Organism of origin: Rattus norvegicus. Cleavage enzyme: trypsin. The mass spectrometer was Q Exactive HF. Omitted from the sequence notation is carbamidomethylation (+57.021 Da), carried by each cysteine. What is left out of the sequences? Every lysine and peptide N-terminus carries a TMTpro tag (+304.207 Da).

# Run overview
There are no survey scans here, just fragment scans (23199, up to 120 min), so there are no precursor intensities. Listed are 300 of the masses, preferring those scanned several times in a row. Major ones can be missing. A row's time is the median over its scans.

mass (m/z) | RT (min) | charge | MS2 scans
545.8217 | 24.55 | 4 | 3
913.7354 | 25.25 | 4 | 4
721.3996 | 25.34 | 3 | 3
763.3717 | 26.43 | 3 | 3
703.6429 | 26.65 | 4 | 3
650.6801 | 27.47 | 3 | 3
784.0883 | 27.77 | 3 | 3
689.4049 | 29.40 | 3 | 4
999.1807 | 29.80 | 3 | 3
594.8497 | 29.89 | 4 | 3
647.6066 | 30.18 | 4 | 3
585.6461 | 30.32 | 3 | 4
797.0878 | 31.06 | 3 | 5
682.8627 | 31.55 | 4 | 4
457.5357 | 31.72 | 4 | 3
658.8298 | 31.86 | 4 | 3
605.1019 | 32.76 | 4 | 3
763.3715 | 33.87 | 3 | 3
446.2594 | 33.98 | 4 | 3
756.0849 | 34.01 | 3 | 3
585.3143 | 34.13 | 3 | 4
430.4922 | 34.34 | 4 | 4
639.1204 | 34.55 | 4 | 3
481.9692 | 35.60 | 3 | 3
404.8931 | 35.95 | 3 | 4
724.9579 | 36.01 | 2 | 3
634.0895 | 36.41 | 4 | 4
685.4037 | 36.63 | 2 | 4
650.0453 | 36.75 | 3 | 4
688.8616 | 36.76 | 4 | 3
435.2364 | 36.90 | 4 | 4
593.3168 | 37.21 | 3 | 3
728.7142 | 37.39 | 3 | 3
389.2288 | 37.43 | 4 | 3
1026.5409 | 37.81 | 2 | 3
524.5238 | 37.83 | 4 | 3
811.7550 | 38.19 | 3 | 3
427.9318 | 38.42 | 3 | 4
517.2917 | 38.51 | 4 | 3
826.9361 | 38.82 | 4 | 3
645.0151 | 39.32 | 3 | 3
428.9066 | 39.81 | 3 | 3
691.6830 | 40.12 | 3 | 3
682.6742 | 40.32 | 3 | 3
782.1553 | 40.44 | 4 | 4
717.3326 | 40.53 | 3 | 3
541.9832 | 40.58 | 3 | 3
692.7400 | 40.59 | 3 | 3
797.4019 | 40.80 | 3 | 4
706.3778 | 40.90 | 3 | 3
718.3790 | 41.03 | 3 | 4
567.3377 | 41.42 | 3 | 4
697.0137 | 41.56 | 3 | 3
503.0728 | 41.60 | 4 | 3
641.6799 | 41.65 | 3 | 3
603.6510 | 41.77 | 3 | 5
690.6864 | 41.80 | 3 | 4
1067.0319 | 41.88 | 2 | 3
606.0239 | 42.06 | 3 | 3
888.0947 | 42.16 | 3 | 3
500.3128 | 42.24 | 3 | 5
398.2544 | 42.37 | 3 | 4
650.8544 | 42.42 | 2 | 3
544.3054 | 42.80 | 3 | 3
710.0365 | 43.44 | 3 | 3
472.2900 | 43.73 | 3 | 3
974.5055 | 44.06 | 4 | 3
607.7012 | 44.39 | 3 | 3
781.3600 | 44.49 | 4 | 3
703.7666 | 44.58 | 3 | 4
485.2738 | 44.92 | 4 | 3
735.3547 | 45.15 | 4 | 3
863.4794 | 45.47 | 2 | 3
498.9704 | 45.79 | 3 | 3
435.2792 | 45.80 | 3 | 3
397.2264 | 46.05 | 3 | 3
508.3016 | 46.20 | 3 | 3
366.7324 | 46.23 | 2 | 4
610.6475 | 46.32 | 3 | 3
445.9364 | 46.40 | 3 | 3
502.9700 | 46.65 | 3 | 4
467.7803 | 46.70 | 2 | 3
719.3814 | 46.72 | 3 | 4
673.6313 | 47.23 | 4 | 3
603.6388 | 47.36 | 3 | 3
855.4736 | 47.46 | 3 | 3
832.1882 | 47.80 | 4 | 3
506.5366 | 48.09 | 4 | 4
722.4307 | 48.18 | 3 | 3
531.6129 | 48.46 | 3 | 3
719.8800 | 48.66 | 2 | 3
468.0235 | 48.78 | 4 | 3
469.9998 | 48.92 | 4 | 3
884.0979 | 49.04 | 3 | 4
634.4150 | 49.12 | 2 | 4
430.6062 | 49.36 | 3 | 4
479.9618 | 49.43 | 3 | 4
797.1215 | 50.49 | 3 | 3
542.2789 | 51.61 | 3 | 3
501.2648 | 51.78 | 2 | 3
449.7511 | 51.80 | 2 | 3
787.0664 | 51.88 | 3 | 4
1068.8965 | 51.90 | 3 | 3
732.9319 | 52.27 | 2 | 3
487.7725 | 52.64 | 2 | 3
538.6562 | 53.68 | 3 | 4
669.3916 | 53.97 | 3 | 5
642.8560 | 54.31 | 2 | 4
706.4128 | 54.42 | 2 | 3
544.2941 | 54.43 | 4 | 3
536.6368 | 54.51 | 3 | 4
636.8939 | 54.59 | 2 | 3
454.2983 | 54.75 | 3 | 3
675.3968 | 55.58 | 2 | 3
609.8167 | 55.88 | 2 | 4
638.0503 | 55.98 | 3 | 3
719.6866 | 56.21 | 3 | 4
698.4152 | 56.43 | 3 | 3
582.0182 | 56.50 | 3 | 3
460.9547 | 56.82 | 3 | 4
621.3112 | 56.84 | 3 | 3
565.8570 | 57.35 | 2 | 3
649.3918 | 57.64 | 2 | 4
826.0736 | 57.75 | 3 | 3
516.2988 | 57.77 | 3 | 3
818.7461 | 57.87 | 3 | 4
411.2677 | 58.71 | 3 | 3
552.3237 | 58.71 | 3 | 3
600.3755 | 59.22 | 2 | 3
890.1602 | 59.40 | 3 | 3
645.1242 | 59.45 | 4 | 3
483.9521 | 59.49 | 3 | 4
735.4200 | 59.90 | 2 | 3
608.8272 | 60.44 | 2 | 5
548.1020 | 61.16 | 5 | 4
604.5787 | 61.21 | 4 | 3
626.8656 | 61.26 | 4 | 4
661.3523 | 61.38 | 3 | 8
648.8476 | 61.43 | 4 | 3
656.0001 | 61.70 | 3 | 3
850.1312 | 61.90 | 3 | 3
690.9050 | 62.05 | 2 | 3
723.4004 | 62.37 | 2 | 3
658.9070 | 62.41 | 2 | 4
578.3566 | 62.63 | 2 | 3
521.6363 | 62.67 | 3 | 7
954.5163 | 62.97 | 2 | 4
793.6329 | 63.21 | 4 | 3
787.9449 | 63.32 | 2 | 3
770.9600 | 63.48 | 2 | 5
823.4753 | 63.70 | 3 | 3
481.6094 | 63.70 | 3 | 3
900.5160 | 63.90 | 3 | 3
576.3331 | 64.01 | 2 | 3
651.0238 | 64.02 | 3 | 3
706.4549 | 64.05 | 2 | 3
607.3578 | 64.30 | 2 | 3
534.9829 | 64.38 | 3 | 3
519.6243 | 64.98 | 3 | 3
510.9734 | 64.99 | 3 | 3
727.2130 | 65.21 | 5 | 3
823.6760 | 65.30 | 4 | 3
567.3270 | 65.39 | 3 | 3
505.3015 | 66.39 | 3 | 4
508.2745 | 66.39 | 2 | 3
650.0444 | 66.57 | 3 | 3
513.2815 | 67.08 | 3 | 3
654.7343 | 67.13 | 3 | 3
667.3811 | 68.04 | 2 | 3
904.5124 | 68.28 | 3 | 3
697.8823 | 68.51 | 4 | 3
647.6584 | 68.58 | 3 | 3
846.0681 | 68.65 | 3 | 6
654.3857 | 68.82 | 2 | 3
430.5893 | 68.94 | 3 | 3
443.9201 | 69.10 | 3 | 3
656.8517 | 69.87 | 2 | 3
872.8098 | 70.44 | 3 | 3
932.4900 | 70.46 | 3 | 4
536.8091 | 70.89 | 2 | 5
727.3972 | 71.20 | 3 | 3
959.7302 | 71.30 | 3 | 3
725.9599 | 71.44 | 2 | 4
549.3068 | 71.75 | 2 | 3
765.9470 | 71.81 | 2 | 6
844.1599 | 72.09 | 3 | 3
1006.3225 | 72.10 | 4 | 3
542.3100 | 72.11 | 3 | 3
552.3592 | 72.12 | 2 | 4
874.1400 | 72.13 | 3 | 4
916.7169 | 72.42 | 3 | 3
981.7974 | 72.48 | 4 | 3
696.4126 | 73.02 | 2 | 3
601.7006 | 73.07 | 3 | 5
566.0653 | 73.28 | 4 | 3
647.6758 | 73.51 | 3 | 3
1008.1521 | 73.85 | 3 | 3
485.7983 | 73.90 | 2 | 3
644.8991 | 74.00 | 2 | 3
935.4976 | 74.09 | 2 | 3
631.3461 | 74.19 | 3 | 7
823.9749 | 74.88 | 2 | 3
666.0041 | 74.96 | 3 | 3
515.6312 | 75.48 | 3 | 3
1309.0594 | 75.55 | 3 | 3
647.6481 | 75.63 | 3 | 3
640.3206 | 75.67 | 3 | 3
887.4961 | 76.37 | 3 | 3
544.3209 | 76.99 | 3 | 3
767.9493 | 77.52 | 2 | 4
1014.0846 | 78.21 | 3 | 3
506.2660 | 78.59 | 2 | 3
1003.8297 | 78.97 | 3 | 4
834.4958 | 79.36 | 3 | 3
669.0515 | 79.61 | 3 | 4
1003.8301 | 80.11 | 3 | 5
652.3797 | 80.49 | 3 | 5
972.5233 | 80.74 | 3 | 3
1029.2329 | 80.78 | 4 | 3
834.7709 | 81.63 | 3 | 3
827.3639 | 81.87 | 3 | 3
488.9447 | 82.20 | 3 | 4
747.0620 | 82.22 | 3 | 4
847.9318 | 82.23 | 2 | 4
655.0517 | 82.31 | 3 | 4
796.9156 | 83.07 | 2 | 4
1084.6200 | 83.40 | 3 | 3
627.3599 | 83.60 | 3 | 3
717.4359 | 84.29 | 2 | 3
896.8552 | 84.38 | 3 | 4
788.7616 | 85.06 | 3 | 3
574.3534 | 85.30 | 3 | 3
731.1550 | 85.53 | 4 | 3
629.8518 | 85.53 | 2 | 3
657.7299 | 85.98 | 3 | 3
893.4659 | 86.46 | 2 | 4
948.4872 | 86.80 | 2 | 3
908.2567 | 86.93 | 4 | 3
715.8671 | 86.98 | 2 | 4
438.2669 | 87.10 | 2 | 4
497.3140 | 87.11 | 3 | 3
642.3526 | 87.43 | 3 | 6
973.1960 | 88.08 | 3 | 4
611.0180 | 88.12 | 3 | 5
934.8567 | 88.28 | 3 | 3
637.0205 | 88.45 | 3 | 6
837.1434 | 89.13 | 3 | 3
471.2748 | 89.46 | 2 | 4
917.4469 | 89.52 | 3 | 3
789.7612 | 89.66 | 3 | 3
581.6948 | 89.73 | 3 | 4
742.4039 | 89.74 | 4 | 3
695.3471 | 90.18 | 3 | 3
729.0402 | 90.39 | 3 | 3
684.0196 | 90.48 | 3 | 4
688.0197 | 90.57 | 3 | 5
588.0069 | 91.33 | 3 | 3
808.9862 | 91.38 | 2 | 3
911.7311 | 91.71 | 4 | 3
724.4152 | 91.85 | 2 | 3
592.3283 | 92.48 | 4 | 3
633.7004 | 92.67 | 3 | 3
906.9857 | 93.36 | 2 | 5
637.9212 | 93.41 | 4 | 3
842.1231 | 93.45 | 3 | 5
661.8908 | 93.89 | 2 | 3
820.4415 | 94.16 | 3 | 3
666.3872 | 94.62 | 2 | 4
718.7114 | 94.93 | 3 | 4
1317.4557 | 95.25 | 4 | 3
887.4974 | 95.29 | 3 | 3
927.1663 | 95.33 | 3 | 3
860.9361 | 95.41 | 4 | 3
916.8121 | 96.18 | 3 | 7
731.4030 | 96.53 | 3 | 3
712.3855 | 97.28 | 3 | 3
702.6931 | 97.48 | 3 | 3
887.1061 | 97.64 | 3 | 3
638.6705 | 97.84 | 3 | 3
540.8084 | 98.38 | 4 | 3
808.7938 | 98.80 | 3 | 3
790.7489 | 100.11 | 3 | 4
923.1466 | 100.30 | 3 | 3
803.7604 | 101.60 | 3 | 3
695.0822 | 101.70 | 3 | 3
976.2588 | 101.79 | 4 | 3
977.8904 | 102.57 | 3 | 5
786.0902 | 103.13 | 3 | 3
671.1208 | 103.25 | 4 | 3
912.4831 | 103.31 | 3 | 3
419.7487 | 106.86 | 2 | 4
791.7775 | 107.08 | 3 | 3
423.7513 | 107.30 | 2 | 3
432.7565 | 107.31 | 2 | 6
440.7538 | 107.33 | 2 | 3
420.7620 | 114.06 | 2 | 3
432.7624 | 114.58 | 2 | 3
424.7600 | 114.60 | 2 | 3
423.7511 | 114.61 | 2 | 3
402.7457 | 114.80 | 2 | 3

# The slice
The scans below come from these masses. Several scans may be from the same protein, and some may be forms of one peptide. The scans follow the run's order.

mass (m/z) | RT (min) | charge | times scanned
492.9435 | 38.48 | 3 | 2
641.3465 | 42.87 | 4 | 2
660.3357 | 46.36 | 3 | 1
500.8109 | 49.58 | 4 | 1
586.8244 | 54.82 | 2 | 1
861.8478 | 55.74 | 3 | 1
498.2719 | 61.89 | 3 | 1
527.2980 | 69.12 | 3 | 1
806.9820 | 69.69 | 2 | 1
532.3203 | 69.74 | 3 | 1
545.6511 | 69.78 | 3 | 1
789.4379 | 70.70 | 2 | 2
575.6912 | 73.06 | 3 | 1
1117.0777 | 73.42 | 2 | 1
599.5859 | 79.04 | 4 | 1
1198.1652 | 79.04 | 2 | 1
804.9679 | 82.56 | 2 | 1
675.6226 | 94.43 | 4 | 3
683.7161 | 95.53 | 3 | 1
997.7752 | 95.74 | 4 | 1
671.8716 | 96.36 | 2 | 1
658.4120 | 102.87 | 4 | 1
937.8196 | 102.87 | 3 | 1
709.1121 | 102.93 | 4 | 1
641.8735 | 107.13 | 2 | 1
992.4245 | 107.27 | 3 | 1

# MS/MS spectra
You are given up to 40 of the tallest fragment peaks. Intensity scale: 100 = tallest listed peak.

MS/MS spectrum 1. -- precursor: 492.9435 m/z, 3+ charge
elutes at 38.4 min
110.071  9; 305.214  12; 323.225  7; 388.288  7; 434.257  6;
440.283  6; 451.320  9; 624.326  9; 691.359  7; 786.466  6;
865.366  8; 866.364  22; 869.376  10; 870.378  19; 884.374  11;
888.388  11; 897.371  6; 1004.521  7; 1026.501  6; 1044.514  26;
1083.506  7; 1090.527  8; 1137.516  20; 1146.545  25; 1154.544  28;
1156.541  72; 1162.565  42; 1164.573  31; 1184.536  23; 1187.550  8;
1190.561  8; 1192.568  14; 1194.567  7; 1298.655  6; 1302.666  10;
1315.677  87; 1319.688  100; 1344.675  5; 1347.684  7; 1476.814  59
Labelled peaks: nothing assigned
Proposed sequence: none found

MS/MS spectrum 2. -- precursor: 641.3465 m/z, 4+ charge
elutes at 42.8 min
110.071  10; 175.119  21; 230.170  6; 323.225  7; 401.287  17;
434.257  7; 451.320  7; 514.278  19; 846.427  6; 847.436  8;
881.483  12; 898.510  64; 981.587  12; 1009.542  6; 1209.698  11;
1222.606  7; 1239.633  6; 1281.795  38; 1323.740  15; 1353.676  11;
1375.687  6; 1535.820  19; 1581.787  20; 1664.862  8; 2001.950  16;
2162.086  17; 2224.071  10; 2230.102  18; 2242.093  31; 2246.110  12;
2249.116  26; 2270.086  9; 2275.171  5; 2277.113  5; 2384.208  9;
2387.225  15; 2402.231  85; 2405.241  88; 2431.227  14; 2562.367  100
Labelled peaks: y1 at 175.12; y3 at 401.29; y7 at 898.51; y8²⁺ at 514.28; y10 at 1239.63; y11 at 1353.68; y13 at 1581.79; b1 at 434.26; b3 at 981.59; b5 at 1209.70; b6 at 1323.74; b8 at 1535.82; b9 at 1664.86; b13 at 2162.09; b14 at 2275.17; y7-NH3 at 881.48; y8-H2O at 1009.54; y10-NH3 at 1222.61; p at 2562.37
Proposed sequence: EKDVENPDEPREDLLR (confidence 99%)
Source protein: a variant or close relative of Rab3 GTPase-activating protein non-catalytic subunit (Rab3gap2, Q5U1Z0)

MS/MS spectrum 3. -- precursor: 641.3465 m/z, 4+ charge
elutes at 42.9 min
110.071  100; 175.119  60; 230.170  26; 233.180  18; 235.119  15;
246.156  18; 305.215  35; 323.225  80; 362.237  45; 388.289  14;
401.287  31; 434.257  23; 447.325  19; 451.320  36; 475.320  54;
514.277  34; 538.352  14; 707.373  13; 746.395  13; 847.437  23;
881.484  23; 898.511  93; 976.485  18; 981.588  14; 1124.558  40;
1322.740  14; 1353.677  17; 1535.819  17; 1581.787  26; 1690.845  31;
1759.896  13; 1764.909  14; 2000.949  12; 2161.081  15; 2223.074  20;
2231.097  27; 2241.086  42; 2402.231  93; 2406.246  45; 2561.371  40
Same precursor as scan 2 and at about the same time. Recurring here: scan 2's b3, b8, y1, y3, y7, y8²⁺, y11 and y13.
Labelled peaks: y1 at 175.12; y3 at 401.29; y7 at 898.51; y8²⁺ at 514.28; y11 at 1353.68; y13 at 1581.79; b1 at 434.26; b3 at 981.59; b8 at 1535.82; y7-NH3 at 881.48; cleaved tag at 305.22
Proposed sequence: EKDVENPDEPREDLLR (confidence 90%)
Source protein: a variant or close relative of Rab3 GTPase-activating protein non-catalytic subunit (Rab3gap2, Q5U1Z0)

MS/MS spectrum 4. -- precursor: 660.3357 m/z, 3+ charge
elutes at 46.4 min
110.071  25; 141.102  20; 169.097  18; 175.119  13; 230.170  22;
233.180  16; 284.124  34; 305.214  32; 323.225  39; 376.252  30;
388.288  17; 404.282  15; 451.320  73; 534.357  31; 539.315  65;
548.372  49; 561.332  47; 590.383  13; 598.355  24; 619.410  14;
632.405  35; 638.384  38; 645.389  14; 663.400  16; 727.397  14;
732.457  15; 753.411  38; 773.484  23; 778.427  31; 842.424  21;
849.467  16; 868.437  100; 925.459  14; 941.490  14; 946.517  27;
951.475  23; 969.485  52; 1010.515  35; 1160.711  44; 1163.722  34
Labelled peaks: y1 at 451.32; y2 at 598.36; y3 at 727.40; y4 at 842.42; y6 at 1010.52; b1 at 376.25; b2 at 539.32; b3 at 638.38; b4 at 753.41; b5 at 868.44; b6 at 969.49; y2-CH4SO at 534.36; y3-CH4SO at 663.40; y4-CH4SO at 778.43; y5-CH4SO at 849.47; y6-CH4SO at 946.52; b6-H2O at 951.48; a6 at 941.49; int PA-CO at 141.10; int PA at 169.10; int PAD at 284.12; cleaved tag at 305.21
Proposed sequence: AYVDDTPADEM(ox)K (confidence 99%)
Source protein: Bifunctional glutamate/proline--tRNA ligase (Eprs1, A0A8I6GJ92)

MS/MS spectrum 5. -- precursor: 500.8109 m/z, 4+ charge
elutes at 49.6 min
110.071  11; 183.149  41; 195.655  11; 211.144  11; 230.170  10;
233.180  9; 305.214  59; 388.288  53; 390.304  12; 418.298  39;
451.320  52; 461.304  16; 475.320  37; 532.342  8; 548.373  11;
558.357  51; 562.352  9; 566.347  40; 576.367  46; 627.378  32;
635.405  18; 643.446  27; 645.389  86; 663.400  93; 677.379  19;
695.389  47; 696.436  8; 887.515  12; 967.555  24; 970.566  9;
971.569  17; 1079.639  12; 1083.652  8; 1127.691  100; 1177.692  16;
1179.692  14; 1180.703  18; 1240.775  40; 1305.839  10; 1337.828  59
Labelled peaks: y1 at 451.32; y2 at 566.35; y3 at 695.39; y4 at 1127.69; y5 at 1240.78; y6 at 1337.83; b1 at 418.30; b2 at 475.32; b3 at 576.37; b4 at 663.40; b7 at 1305.84; y3-H2O at 677.38; b3-H2O at 558.36; b4-H2O at 645.39; a1 at 390.30; a3 at 548.37; a4 at 635.41; int PL-CO at 183.15; int PL at 211.14; int KE at 562.35; int PLK at 643.45; int PLKED at 887.52; cleaved tag at 305.21
Proposed sequence: IGTSPLKEDK (confidence 99%)
Source protein: Inositol 1,4,5-trisphosphate-gated calcium channel ITPR1 (Itpr1, P29994)

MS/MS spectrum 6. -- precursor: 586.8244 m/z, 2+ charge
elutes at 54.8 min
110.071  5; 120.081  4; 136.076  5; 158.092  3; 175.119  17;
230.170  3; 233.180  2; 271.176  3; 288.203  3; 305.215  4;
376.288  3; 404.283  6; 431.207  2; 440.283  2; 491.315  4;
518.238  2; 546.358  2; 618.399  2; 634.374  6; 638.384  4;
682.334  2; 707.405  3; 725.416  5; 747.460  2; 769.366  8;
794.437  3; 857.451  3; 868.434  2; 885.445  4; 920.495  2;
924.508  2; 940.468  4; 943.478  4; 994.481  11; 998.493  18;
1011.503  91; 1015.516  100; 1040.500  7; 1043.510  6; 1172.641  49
Labelled peaks: y1 at 175.12; y2 at 288.20; y5 at 682.33; y6 at 769.37; b1 at 404.28; b2 at 491.32; b3 at 638.38; b4 at 725.42; b5 at 885.45; y1-NH3 at 158.09; y2-NH3 at 271.18; y3-NH3 at 431.21; y4-NH3 at 518.24; b4-H2O at 707.41; a1 at 376.29; a5 at 857.45; p at 1172.64; imm F at 120.08; cleaved tag at 305.22
Proposed sequence: VSFSCLR (confidence 99%)
Source protein: Rab3 GTPase-activating protein non-catalytic subunit (Rab3gap2, Q5U1Z0)

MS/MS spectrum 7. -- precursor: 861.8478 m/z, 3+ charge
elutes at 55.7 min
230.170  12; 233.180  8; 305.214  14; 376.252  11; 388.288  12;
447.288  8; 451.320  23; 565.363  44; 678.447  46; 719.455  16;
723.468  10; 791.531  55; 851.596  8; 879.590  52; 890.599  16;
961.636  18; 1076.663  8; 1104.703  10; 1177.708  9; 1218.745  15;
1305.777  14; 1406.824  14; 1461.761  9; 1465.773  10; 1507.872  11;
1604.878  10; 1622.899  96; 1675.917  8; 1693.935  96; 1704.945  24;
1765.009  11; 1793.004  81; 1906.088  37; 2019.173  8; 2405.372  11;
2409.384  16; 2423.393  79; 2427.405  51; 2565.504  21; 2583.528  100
Labelled peaks: y1 at 451.32; y2 at 565.36; y3 at 678.45; y4 at 791.53; y5 at 890.60; y6 at 961.64; y7 at 1076.66; y8 at 1177.71; y14 at 1704.95; b1 at 376.25; b2 at 447.29; b3 at 879.59; b6 at 1104.70; b7 at 1218.75; b8 at 1305.78; b9 at 1406.82; b10 at 1507.87; b11 at 1622.90; b12 at 1693.94; b13 at 1793.00; b14 at 1906.09; b15 at 2019.17; b11-H2O at 1604.88; b12-H2O at 1675.92; a3 at 851.60; a13 at 1765.01; p at 2583.53; cleaved tag at 305.21
Proposed sequence: AAKPGANSTTDAVLLNK (confidence 99%)
Source protein: Inositol 1,4,5-trisphosphate-gated calcium channel ITPR1 (Itpr1, P29994)

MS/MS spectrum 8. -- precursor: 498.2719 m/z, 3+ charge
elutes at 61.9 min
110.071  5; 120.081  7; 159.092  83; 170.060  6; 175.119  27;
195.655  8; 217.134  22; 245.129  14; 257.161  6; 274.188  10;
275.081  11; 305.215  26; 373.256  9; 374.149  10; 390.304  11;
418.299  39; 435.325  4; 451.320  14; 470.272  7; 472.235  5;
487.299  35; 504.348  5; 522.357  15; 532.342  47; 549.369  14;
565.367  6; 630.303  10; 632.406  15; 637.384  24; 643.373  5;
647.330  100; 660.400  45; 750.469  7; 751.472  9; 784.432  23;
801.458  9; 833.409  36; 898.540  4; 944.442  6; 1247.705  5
Labelled peaks: y1 at 175.12; y2 at 274.19; y3 at 373.26; y4 at 487.30; y5 at 647.33; y6 at 833.41; b1 at 418.30; b2 at 532.34; b3 at 660.40; y2-NH3 at 257.16; y4-NH3 at 470.27; y5-NH3 at 630.30; y7-NH3 at 944.44; b3-NH3 at 643.37; a1 at 390.30; a2 at 504.35; a3 at 632.41; int CN at 275.08; int CNV at 374.15; imm W at 159.09; cleaved tag at 305.22
Proposed sequence: LNQWCNVVR (confidence 99%)
Source protein: Bifunctional glutamate/proline--tRNA ligase (Eprs1, A0A8I6GJ92)

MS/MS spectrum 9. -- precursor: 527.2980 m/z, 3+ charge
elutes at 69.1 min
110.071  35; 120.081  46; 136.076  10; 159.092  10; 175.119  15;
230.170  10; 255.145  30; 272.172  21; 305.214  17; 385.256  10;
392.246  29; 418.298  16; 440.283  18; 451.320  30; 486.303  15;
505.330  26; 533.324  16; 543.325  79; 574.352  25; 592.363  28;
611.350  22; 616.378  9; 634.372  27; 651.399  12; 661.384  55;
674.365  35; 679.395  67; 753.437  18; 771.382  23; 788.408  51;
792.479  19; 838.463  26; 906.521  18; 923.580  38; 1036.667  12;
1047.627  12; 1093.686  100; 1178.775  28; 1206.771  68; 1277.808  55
Labelled peaks: y1 at 175.12; y2 at 272.17; y3 at 385.26; y4 at 486.30; y5 at 543.33; y6 at 674.37; y7 at 788.41; b1 at 392.25; b2 at 505.33; b3 at 592.36; b4 at 679.40; b5 at 792.48; b6 at 906.52; y2-NH3 at 255.15; y7-NH3 at 771.38; b3-H2O at 574.35; b4-H2O at 661.38; a4 at 651.40; cleaved tag at 305.21
Proposed sequence: SLSSLNMGTLPR (confidence 99%)
Source protein: Glutamate receptor-interacting protein 1 (Grip1, P97879)

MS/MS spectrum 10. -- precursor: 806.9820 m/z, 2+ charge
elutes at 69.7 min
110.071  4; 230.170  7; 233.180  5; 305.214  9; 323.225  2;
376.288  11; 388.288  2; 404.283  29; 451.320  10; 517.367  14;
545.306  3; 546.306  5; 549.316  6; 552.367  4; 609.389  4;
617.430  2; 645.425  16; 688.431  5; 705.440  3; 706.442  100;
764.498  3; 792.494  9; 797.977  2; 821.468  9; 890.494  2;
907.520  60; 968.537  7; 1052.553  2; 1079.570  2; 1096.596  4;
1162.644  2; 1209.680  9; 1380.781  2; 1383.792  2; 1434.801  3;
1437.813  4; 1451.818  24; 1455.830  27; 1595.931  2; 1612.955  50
Labelled peaks: y1 at 451.32; y2 at 552.37; y3 at 609.39; y4 at 706.44; y5 at 821.47; y6 at 968.54; y7 at 1096.60; y8 at 1209.68; b1 at 404.28; b2 at 517.37; b3 at 645.43; b4 at 792.49; b5 at 907.52; b8 at 1162.64; y4-H2O at 688.43; y7-NH3 at 1079.57; b5-NH3 at 890.49; a1 at 376.29; a3 at 617.43; a4 at 764.50; p-H2O²⁺ at 797.98; p at 1612.96; cleaved tag at 305.21
Proposed sequence: VLQFDPGTK (confidence 99%)
Source protein: Glutamate receptor ionotropic, NMDA 1 (Grin1, P35439)

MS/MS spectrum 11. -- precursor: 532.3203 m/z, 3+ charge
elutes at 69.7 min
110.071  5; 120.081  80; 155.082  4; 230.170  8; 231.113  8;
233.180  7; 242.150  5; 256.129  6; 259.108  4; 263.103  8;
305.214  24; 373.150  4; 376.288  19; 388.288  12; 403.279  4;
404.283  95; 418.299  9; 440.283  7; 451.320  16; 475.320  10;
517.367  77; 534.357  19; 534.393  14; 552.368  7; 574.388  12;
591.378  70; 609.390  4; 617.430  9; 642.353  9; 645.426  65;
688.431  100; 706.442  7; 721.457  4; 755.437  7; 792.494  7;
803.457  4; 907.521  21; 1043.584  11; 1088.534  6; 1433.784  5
Relative to scan 10, the neutral mass is about 18.01 Da lighter. Recurring here: scan 10's b1, b2, b3, b4, b5 and y1. Shifted by that mass: that scan's y2 to 534.36, y3 to 591.38, y4 to 688.43, y5 to 803.46.
Labelled peaks: y1 at 451.32; y2 at 534.36; y3 at 591.38; y4 at 688.43; y5 at 803.46; b1 at 404.28; b2 at 517.37; b3 at 645.43; b4 at 792.49; b5 at 907.52; b7-H2O at 1043.58; a1 at 376.29; a3 at 617.43; int PG at 155.08; int LQ at 242.15; int FD at 263.10; imm F at 120.08; cleaved tag at 305.21
Proposed sequence: VLQFDPGT(-h2o)K (confidence 70%); alternatively something unlisted (confidence 30%)
Source protein: Glutamate receptor ionotropic, NMDA 1 (Grin1, P35439), if the peptide is right

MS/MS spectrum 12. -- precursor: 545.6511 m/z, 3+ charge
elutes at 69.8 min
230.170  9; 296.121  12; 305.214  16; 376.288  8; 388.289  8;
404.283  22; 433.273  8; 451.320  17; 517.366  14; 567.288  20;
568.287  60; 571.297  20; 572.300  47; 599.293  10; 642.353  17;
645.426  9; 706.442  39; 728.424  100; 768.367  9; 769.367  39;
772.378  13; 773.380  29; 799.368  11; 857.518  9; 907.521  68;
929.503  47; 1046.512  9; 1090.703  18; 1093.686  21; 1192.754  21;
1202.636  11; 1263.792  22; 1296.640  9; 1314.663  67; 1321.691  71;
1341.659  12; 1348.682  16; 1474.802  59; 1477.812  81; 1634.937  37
Labelled peaks: y1 at 451.32; y4 at 706.44; b1 at 404.28; b2 at 517.37; b3 at 645.43; b5 at 929.50; a1 at 376.29; p at 1634.94; cleaved tag at 305.21
Proposed sequence: VLQFDPGTK + a sodium ion in place of a proton (+21.982 Da) (site open) (confidence 40%); alternatively something unlisted (confidence 60%)
Source protein: Glutamate receptor ionotropic, NMDA 1 (Grin1, P35439), if the peptide is right

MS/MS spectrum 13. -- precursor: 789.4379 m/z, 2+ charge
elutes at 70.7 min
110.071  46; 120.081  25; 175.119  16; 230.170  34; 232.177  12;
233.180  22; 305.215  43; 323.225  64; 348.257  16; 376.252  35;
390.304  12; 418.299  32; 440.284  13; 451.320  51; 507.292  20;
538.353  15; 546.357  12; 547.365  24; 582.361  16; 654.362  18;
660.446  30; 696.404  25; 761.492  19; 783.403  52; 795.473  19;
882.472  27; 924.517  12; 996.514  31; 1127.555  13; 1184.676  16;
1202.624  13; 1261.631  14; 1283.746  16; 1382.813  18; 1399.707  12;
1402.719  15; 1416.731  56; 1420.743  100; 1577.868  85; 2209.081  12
Labelled peaks: y1 at 451.32; y2 at 582.36; y3 at 696.40; y4 at 795.47; y5 at 924.52; y7 at 1202.62; b1 at 376.25; b2 at 507.29; b3 at 654.36; b4 at 783.40; b5 at 882.47; b6 at 996.51; b7 at 1127.56; a1 at 348.26; p at 1577.87; imm F at 120.08; cleaved tag at 305.22
Proposed sequence: AMFEVNMK (confidence 99%)
Source protein: Kelch repeat and BTB (POZ) domain containing 3 (Predicted), isoform CRA_a (Kbtbd3, A6KQJ4)

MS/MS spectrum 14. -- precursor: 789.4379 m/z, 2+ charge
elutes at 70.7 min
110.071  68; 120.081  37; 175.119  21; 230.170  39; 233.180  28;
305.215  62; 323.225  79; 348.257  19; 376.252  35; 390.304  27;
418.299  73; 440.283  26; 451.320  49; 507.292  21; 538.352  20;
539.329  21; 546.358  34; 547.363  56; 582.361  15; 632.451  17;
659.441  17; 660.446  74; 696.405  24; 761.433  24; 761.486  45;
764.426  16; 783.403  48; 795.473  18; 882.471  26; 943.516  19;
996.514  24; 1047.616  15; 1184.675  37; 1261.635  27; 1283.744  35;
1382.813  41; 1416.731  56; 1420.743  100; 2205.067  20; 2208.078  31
Same precursor as scan 13 and at about the same time. Recurring here: that scan's b2, b4, b5, b6, y1, y2, y3 and y4.
Labelled peaks: y1 at 451.32; y2 at 582.36; y3 at 696.41; y4 at 795.47; b1 at 376.25; b2 at 507.29; b4 at 783.40; b5 at 882.47; b6 at 996.51; a1 at 348.26; imm F at 120.08; cleaved tag at 305.22
Proposed sequence: AMFEVNMK (confidence 99%)
Source protein: Kelch repeat and BTB (POZ) domain containing 3 (Predicted), isoform CRA_a (Kbtbd3, A6KQJ4)

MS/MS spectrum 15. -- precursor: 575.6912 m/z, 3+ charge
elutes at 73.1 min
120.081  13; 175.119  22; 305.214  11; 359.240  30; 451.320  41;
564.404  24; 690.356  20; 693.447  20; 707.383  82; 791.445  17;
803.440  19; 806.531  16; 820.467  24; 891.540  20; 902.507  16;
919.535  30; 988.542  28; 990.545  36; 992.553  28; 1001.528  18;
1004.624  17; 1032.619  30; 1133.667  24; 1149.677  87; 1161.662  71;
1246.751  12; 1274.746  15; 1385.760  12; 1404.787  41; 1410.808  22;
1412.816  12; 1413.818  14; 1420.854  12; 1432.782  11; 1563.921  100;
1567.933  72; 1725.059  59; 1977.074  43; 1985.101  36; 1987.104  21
Labelled peaks: y1 at 451.32; y2 at 564.40; y3 at 693.45; y4 at 806.53; b3 at 707.38; b4 at 820.47; b5 at 919.54; b6 at 1032.62; b7 at 1161.66; b8 at 1274.75; y8-H2O at 1246.75; b3-NH3 at 690.36; b4-NH3 at 803.44; b5-NH3 at 902.51; a5 at 891.54; a6 at 1004.62; a7 at 1133.67; p at 1725.06; cleaved tag at 305.21
Proposed sequence: RMDLVLELK (confidence 99%)
Source protein: Inositol 1,4,5-trisphosphate-gated calcium channel ITPR1 (Itpr1, P29994)

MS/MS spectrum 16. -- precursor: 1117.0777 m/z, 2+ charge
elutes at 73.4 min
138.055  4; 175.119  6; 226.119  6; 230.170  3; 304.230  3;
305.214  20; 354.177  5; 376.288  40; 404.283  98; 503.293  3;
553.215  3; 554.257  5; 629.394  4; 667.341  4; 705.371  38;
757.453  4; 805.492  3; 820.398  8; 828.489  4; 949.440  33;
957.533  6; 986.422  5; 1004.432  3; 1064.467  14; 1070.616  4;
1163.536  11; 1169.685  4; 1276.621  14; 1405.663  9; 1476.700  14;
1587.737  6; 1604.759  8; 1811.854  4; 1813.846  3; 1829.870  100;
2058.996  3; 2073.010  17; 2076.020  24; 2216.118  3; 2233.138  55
Labelled peaks: y1 at 175.12; y4 at 503.29; y6 at 705.37; y7 at 820.40; y8 at 949.44; y9 at 1064.47; y10 at 1163.54; y11 at 1276.62; y12 at 1405.66; y13 at 1476.70; y14 at 1604.76; y16 at 1829.87; b1 at 404.28; b3 at 629.39; b4 at 757.45; b5 at 828.49; b6 at 957.53; b7 at 1070.62; b8 at 1169.69; y14-NH3 at 1587.74; y16-H2O at 1811.85; a1 at 376.29; p at 2233.14; int PQ at 226.12; int PQQ at 354.18; int PQQAE at 554.26; int PQQAEL at 667.34; cleaved tag at 305.21
Proposed sequence: VPQQAELVDEDAMSQIR (confidence 99%)
Source protein: Katanin p80 WD40 repeat-containing subunit B1 (Katnb1, A0A0G2JX20)

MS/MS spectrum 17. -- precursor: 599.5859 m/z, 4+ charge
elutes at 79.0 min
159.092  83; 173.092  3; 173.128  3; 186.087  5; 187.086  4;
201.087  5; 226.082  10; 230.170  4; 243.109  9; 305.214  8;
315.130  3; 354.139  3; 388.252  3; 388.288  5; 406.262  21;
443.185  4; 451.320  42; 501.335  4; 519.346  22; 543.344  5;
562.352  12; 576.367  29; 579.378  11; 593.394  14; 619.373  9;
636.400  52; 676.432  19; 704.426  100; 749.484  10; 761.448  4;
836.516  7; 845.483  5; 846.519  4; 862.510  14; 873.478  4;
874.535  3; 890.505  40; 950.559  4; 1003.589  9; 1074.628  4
Labelled peaks: y1 at 451.32; y2 at 579.38; y3 at 636.40; y4 at 749.48; y5 at 836.52; y6 at 950.56; b1 at 406.26; b2 at 519.35; b3 at 576.37; b4 at 704.43; b5 at 890.51; b6 at 1003.59; b7 at 1074.63; y2-NH3 at 562.35; y3-NH3 at 619.37; b2-H2O at 501.34; b5-NH3 at 873.48; a4 at 676.43; a5 at 862.51; int AE-CO at 173.09; int GQ at 186.09; int AE at 201.09; int NQ at 243.11; int AEN at 315.13; imm W at 159.09; cleaved tag at 305.21
Proposed sequence: TLGQWIAENQNSLGQK (confidence 99%)
Source protein: Mannose-6-phosphate isomerase (Mpi, Q68FX1)

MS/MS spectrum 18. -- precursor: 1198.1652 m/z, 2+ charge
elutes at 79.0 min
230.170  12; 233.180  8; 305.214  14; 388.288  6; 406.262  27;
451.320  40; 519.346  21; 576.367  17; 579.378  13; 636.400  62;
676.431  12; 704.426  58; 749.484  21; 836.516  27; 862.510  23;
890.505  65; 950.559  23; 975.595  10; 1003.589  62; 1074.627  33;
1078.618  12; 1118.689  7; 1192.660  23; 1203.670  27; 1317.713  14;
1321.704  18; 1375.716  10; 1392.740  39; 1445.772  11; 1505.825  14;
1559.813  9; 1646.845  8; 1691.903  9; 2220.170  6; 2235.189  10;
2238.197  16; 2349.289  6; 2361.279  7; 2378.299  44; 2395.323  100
Same neutral mass as scan 17, in a different charge state and at about the same time. Recurring here: that scan's b6, b7, y1, y2, y3, y4, y5 and y6.
Labelled peaks: y1 at 451.32; y2 at 579.38; y3 at 636.40; y4 at 749.48; y5 at 836.52; y6 at 950.56; y7 at 1078.62; y8 at 1192.66; y9 at 1321.70; y10 at 1392.74; y11 at 1505.83; y12 at 1691.90; b1 at 406.26; b2 at 519.35; b3 at 576.37; b4 at 704.43; b5 at 890.51; b6 at 1003.59; b7 at 1074.63; b8 at 1203.67; b9 at 1317.71; b10 at 1445.77; b11 at 1559.81; b12 at 1646.85; y10-NH3 at 1375.72; a4 at 676.43; a5 at 862.51; a6 at 975.60; p at 2395.32; cleaved tag at 305.21
Proposed sequence: TLGQWIAENQNSLGQK (confidence 99%)
Source protein: Mannose-6-phosphate isomerase (Mpi, Q68FX1)

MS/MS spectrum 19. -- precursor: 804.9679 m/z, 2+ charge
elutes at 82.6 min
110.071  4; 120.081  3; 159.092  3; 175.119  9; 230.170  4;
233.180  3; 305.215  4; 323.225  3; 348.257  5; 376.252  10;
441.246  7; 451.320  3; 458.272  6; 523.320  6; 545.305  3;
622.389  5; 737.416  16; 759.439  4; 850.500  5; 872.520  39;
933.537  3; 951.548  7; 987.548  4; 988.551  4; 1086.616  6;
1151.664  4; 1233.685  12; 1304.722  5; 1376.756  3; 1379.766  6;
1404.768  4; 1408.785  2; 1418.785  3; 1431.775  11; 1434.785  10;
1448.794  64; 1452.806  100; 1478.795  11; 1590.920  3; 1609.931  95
Labelled peaks: y1 at 175.12; y4 at 458.27; y5 at 545.31; y7 at 759.44; y8 at 872.52; y9 at 987.55; y10 at 1086.62; y11 at 1233.69; b1 at 376.25; b2 at 523.32; b3 at 622.39; b4 at 737.42; b5 at 850.50; b6 at 951.55; b8 at 1151.66; y4-NH3 at 441.25; b6-H2O at 933.54; a1 at 348.26; imm F at 120.08; cleaved tag at 305.22; y9+i at 988.55
Proposed sequence: AFVDLTLSPSVR (confidence 99%)
Source protein: Solute carrier family 12 member 9 (Slc12a9, Q66HR0)

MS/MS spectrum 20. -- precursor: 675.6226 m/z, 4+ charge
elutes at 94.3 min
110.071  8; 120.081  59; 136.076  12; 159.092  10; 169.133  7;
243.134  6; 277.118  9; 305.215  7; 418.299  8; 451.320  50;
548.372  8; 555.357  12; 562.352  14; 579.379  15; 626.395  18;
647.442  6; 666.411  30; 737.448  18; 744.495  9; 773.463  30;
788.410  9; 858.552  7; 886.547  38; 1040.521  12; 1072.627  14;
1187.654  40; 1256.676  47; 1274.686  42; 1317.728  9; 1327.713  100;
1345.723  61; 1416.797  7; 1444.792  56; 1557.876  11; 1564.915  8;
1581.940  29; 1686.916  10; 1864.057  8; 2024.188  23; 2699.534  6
Labelled peaks: y1 at 451.32; y2 at 579.38; y3 at 666.41; y4 at 737.45; b1 at 418.30; b2 at 555.36; b3 at 626.40; b4 at 773.46; b5 at 886.55; b6 at 1072.63; b7 at 1187.65; b8 at 1274.69; b9 at 1345.72; b10 at 1444.79; b11 at 1557.88; b12 at 1686.92; y2-NH3 at 562.35; b8-H2O at 1256.68; b9-H2O at 1327.71; a5 at 858.55; a9 at 1317.73; a10 at 1416.80; int LE at 243.13; int EF at 277.12; imm H at 110.07; imm F at 120.08; imm W at 159.09; cleaved tag at 305.22
Proposed sequence: LHAFIWDSAVLEFEASQK (confidence 99%)
Source protein: Glutamate receptor ionotropic, NMDA 1 (Grin1, P35439)

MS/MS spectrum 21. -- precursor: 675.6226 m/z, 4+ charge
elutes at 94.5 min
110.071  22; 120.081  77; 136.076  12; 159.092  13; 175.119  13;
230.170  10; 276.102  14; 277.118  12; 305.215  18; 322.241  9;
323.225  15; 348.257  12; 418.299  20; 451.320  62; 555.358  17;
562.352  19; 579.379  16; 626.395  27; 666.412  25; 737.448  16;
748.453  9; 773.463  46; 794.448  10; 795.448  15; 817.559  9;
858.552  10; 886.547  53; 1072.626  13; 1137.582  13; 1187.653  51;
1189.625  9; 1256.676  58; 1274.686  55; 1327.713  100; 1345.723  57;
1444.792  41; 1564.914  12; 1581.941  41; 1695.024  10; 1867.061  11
The same precursor as scan 20 and at about the same time. The peaks in common include scan 20's b7, b8, b9, b10, y1, y2, y3 and y4.
Labelled peaks: y1 at 451.32; y2 at 579.38; y3 at 666.41; y4 at 737.45; b1 at 418.30; b2 at 555.36; b3 at 626.40; b4 at 773.46; b5 at 886.55; b6 at 1072.63; b7 at 1187.65; b8 at 1274.69; b9 at 1345.72; b10 at 1444.79; y2-NH3 at 562.35; b8-H2O at 1256.68; b9-H2O at 1327.71; a5 at 858.55; int EF at 277.12; imm H at 110.07; imm F at 120.08; imm W at 159.09; cleaved tag at 305.22
Proposed sequence: LHAFIWDSAVLEFEASQK (confidence 99%)
Source protein: Glutamate receptor ionotropic, NMDA 1 (Grin1, P35439)

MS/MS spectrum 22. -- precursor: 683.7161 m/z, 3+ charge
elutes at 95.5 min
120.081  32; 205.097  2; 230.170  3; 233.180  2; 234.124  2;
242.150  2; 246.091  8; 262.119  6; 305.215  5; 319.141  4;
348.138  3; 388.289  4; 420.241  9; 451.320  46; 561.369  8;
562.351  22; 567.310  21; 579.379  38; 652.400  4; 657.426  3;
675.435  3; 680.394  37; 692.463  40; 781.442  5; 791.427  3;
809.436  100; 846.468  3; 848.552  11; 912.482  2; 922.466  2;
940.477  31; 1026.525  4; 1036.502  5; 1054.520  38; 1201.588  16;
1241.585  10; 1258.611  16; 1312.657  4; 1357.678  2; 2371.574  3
Labelled peaks: y1 at 451.32; y2 at 579.38; y3 at 692.46; y5 at 848.55; b1 at 420.24; b2 at 567.31; b3 at 680.39; b4 at 809.44; b5 at 940.48; b6 at 1054.52; b7 at 1201.59; b8 at 1258.61; b9 at 1357.68; y2-H2O at 561.37; y2-NH3 at 562.35; y3-NH3 at 675.44; b4-H2O at 791.43; b5-H2O at 922.47; b6-H2O at 1036.50; b8-NH3 at 1241.59; a3 at 652.40; a4 at 781.44; a5 at 912.48; a6 at 1026.53; int FG at 205.10; int NF-CO at 234.12; int LQ at 242.15; int MN at 246.09; int NF at 262.12; int NFG at 319.14; imm F at 120.08; cleaved tag at 305.22
Proposed sequence: DFLEMNFGVLQK (confidence 99%)
Source protein: Kelch repeat and BTB (POZ) domain containing 3 (Predicted), isoform CRA_a (Kbtbd3, A6KQJ4)

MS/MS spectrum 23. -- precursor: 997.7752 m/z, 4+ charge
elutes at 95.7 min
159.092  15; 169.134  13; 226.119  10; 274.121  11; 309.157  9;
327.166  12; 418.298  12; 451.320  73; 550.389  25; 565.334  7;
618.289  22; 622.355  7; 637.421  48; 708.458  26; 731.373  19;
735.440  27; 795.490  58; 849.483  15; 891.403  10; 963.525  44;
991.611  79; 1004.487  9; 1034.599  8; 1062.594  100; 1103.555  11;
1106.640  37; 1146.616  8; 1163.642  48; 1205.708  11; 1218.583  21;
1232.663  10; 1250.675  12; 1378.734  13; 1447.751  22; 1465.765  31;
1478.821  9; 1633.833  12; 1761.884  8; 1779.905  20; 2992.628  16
Labelled peaks: y1 at 451.32; y2 at 550.39; y3 at 637.42; y4 at 708.46; y5 at 795.49; y7 at 991.61; y8 at 1106.64; y9 at 1205.71; y11 at 1478.82; b1 at 418.30; b2 at 565.33; b3 at 622.36; b4 at 735.44; b5 at 849.48; b6 at 963.53; b7 at 1062.59; b8 at 1163.64; b9 at 1250.68; b10 at 1378.73; b11 at 1465.77; b13 at 1779.91; b8-NH3 at 1146.62; b9-H2O at 1232.66; b11-H2O at 1447.75; b12-H2O at 1633.83; b13-H2O at 1761.88; a7 at 1034.60; int QP at 226.12; int SW at 274.12; int PQT-H2O at 309.16; int PQT at 327.17; int PQTYQ at 618.29; int PQTYQI at 731.37; imm W at 159.09
Proposed sequence: IM(ox)GLNNVTSQSWQPQTYQICLVDPVSASVK (confidence 99%)
Source protein: Rab3 GTPase-activating protein non-catalytic subunit (Rab3gap2, Q5U1Z0)

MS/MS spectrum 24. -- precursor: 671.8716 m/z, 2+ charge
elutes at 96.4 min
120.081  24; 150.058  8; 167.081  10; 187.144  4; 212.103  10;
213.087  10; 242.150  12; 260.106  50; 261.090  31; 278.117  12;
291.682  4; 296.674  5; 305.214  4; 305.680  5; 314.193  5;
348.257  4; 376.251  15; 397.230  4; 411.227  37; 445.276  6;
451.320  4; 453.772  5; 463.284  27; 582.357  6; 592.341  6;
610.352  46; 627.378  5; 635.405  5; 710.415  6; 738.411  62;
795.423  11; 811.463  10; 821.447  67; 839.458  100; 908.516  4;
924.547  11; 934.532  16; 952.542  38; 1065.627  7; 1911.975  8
Labelled peaks: y1 at 150.06; y2 at 278.12; b1 at 376.25; b2 at 463.28; b3 at 610.35; b4 at 738.41; b5 at 839.46; b6 at 952.54; b7 at 1065.63; y2-H2O at 260.11; y2-NH3 at 261.09; b2-H2O at 445.28; b3-H2O at 592.34; b5-H2O at 821.45; b6-H2O at 934.53; a1 at 348.26; a3 at 582.36; a4 at 710.42; a5 at 811.46; a6 at 924.55; int IQ at 242.15; imm F at 120.08; cleaved tag at 305.21
Proposed sequence: ASFQTLIQM (confidence 99%)
Source protein: Inositol 1,4,5-trisphosphate-gated calcium channel ITPR1 (Itpr1, P29994)

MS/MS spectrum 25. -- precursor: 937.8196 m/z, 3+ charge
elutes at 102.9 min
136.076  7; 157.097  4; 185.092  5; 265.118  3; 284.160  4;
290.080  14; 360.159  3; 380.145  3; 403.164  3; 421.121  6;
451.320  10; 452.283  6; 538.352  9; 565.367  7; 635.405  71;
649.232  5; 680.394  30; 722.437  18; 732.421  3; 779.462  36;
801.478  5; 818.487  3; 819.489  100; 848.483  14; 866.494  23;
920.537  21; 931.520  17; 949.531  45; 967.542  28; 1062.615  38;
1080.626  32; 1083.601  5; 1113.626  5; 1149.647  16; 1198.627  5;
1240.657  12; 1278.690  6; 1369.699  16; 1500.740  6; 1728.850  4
Labelled peaks: y1 at 451.32; y2 at 538.35; y3 at 635.41; y4 at 722.44; y5 at 819.49; y6 at 920.54; y7 at 1083.60; y8 at 1198.63; b1 at 452.28; b2 at 565.37; b3 at 680.39; b4 at 779.46; b5 at 866.49; b6 at 967.54; b7 at 1080.63; b8 at 1240.66; b9 at 1369.70; b10 at 1500.74; b12 at 1728.85; y5-H2O at 801.48; b5-H2O at 848.48; b6-H2O at 949.53; b7-H2O at 1062.62; int PS-CO at 157.10; int PS at 185.09; int YT at 265.12; int CE at 290.08; int MLD at 360.16; int DYT at 380.15; int LCE at 403.16; int CEM at 421.12; imm Y at 136.08
Proposed sequence: FIDVSTLCEMLDYTPSPSK (confidence 99%)
Source protein: Mannose-6-phosphate isomerase (Mpi, Q68FX1)

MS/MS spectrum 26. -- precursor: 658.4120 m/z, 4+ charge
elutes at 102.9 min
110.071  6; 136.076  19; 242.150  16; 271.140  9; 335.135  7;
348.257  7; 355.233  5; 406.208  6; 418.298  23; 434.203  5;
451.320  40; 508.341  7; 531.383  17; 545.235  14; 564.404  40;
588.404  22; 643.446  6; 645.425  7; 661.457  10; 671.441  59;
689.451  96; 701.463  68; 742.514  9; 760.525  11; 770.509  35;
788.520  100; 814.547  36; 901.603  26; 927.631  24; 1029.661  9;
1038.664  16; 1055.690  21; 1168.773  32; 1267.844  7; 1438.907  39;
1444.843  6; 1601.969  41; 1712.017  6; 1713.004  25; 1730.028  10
Labelled peaks: y1 at 451.32; y2 at 564.40; y3 at 701.46; y4 at 814.55; y5 at 927.63; y6 at 1055.69; y7 at 1168.77; y8 at 1267.84; y10 at 1438.91; y11 at 1601.97; y12 at 1730.03; b1 at 418.30; b2 at 531.38; b3 at 588.40; b4 at 689.45; b5 at 788.52; b6 at 901.60; b7 at 1029.66; y6-NH3 at 1038.66; y12-NH3 at 1713.00; b4-H2O at 671.44; b5-H2O at 770.51; b11-H2O at 1444.84; a4 at 661.46; a5 at 760.53; int IQ at 242.15; int GNV at 271.14; int YGN at 335.14; int IQL at 355.23; int YGNV at 434.20; imm H at 110.07; imm Y at 136.08
Proposed sequence: LLGTVIQYGNVIQLLHLK (confidence 99%)
Source protein: Inositol 1,4,5-trisphosphate-gated calcium channel ITPR1 (Itpr1, P29994)

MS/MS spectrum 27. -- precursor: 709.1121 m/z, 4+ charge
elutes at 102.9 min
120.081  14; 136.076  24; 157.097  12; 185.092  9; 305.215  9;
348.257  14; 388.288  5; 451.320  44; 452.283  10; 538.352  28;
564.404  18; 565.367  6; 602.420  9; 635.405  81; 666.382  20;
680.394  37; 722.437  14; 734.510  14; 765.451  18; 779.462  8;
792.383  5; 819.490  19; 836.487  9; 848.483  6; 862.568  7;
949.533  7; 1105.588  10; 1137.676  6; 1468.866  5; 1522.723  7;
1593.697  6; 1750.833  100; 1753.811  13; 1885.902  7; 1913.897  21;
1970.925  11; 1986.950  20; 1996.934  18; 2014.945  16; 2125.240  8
Compared with scan 25, this peptide measures about 21.98 Da heavier. Shared peaks include scan 25's b2, b3, b4, y1, y2, y3, y4 and y5. Shifted by that mass: scan 25's b10 to 1522.72, b12 to 1750.83.
Labelled peaks: y1 at 451.32; y2 at 538.35; y3 at 635.41; y4 at 722.44; y5 at 819.49; y12 at 1753.81; b1 at 452.28; b2 at 565.37; b3 at 680.39; b4 at 779.46; b10 at 1522.72; b12 at 1750.83; b13 at 1913.90; b14 at 2014.95; b5-H2O at 848.48; b6-H2O at 949.53; b14-H2O at 1996.93; a13 at 1885.90; a14 at 1986.95; int PS-CO at 157.10; int PS at 185.09; imm F at 120.08; imm Y at 136.08; cleaved tag at 305.22
Proposed sequence: FIDVSTLCEMLDYTPSPSK with a sodium ion in place of a proton (+21.982 Da); the site is not settled (confidence 90%)
Source protein: Mannose-6-phosphate isomerase (Mpi, Q68FX1)

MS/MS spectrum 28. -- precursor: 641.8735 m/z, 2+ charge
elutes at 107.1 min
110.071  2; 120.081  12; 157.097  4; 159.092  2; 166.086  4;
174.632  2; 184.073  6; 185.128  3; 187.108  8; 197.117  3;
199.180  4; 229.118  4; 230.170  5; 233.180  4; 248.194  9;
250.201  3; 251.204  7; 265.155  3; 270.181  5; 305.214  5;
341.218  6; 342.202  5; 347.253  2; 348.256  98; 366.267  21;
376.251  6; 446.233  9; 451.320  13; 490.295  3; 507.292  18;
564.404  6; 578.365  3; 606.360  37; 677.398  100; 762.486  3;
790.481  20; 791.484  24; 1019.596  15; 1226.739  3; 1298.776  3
Labelled peaks: y1 at 166.09; y2 at 265.16; b1 at 376.25; b2 at 507.29; b3 at 606.36; b4 at 677.40; b5 at 790.48; a1 at 348.26; a3 at 578.37; a5 at 762.49; int AL at 185.13; int ID at 229.12; int LID at 342.20; imm F at 120.08; cleaved tag at 305.21
Proposed sequence: AMVALIDVF (confidence 95%)
Source protein: Protein S100-B (S100b, P04631)

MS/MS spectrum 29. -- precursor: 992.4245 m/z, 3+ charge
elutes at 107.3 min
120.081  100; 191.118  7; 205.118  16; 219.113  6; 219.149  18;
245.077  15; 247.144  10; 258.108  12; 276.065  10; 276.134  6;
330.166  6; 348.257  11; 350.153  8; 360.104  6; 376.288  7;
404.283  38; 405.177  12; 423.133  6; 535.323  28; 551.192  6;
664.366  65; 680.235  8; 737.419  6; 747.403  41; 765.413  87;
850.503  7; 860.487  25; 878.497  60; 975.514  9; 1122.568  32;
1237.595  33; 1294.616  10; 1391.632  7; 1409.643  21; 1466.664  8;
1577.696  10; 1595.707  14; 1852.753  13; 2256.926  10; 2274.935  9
Labelled peaks: y2 at 205.12; b1 at 404.28; b2 at 535.32; b3 at 664.37; b4 at 765.41; b5 at 878.50; b7 at 1122.57; b8 at 1237.60; b9 at 1294.62; b10 at 1409.64; b11 at 1466.66; b12 at 1595.71; b17 at 2274.94; b4-H2O at 747.40; b5-H2O at 860.49; b6-H2O at 975.51; b10-H2O at 1391.63; b12-H2O at 1577.70; b14-H2O at 1852.75; b17-H2O at 2256.93; a1 at 376.29; a4 at 737.42; a5 at 850.50; int AF-CO at 191.12; int AF at 219.11; int FV-CO at 219.15; int DE at 245.08; int FV at 247.14; int QE at 258.11; int CD at 276.07; int FQ at 276.13; int TLD at 330.17; int FMA at 350.15; int DED at 360.10; int FQE at 405.18; int CDF at 423.13; int CDFQ at 551.19; imm F at 120.08
Proposed sequence: VMETLDEDGDGECDFQEFMAFVS (confidence 99%)
Source protein: Protein S100-B (S100b, P04631)

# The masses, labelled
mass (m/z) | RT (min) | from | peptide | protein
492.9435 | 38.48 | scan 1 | no label | -
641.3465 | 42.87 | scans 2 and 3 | EKDVENPDEPREDLLR | a variant or close relative of Rab3gap2
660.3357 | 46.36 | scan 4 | AYVDDTPADEM(ox)K | Eprs1
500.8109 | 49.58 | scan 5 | IGTSPLKEDK | Itpr1
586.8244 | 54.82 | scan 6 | VSFSCLR | Rab3gap2
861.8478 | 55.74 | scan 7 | AAKPGANSTTDAVLLNK | Itpr1
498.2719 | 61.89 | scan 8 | LNQWCNVVR | Eprs1
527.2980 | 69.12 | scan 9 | SLSSLNMGTLPR | Grip1
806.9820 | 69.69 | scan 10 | VLQFDPGTK | Grin1
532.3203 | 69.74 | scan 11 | VLQFDPGT(-h2o)K (uncertain) | Grin1, if the peptide is right
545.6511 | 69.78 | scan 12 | VLQFDPGTK, carrying a sodium ion in place of a proton (+21.982 Da) at an undetermined site (only a guess) | Grin1, if the peptide is right
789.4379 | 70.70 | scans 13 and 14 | AMFEVNMK | Kbtbd3
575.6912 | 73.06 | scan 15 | RMDLVLELK | Itpr1
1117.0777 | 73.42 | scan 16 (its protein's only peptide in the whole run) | VPQQAELVDEDAMSQIR | Katnb1 (rests on one peptide)
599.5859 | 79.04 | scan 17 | TLGQWIAENQNSLGQK | Mpi
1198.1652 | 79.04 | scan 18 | TLGQWIAENQNSLGQK | Mpi
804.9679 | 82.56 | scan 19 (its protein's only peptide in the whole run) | AFVDLTLSPSVR | Slc12a9 (rests on one peptide)
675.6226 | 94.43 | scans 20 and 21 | LHAFIWDSAVLEFEASQK | Grin1
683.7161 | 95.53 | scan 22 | DFLEMNFGVLQK | Kbtbd3
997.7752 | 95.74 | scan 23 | IM(ox)GLNNVTSQSWQPQTYQICLVDPVSASVK | Rab3gap2
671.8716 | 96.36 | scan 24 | ASFQTLIQM | Itpr1
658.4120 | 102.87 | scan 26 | LLGTVIQYGNVIQLLHLK | Itpr1
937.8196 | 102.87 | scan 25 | FIDVSTLCEMLDYTPSPSK | Mpi
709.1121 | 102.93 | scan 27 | FIDVSTLCEMLDYTPSPSK + a sodium ion in place of a proton (+21.982 Da) (site open) | Mpi
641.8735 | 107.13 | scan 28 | AMVALIDVF | S100b
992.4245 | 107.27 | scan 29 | VMETLDEDGDGECDFQEFMAFVS | S100b

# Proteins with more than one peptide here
- Scans 2, 3, 6 and 23: 3 peptides of Rab3 GTPase-activating protein non-catalytic subunit (Rab3gap2, Q5U1Z0) or of its close relatives.
- Scans 4 and 8: 2 peptides of Bifunctional glutamate/proline--tRNA ligase (Eprs1, A0A8I6GJ92). These scans cover residues 289-300 and 1151-1159 of its 1519 residues.
- Scans 5, 7, 15, 24 and 26: 5 peptides of Inositol 1,4,5-trisphosphate-gated calcium channel ITPR1 (Itpr1, P29994). These scans cover residues 75-91, 110-127, 418-427, 1349-1357 and 2081-2089 of its 2750 residues.
- Scans 10, 20 and 21: 2 peptides of Glutamate receptor ionotropic, NMDA 1 (Grin1, P35439). These scans cover residues 194-202 and 726-743 of its 938 residues. Scans 11 and 12 may belong here too.
- Scans 13, 14 and 22: 2 peptides of Kelch repeat and BTB (POZ) domain containing 3 (Predicted), isoform CRA_a (Kbtbd3, A6KQJ4). These scans cover residues 75-82 and 185-196 of its 607 residues.
- Scans 17, 18, 25 and 27: 2 peptides of Mannose-6-phosphate isomerase (Mpi, Q68FX1). These scans cover residues 70-85 and 302-320 of its 423 residues.
- Scans 28 and 29: 2 peptides of Protein S100-B (S100b, P04631). These scans cover residues 7-15 and 57-79 of its 92 residues.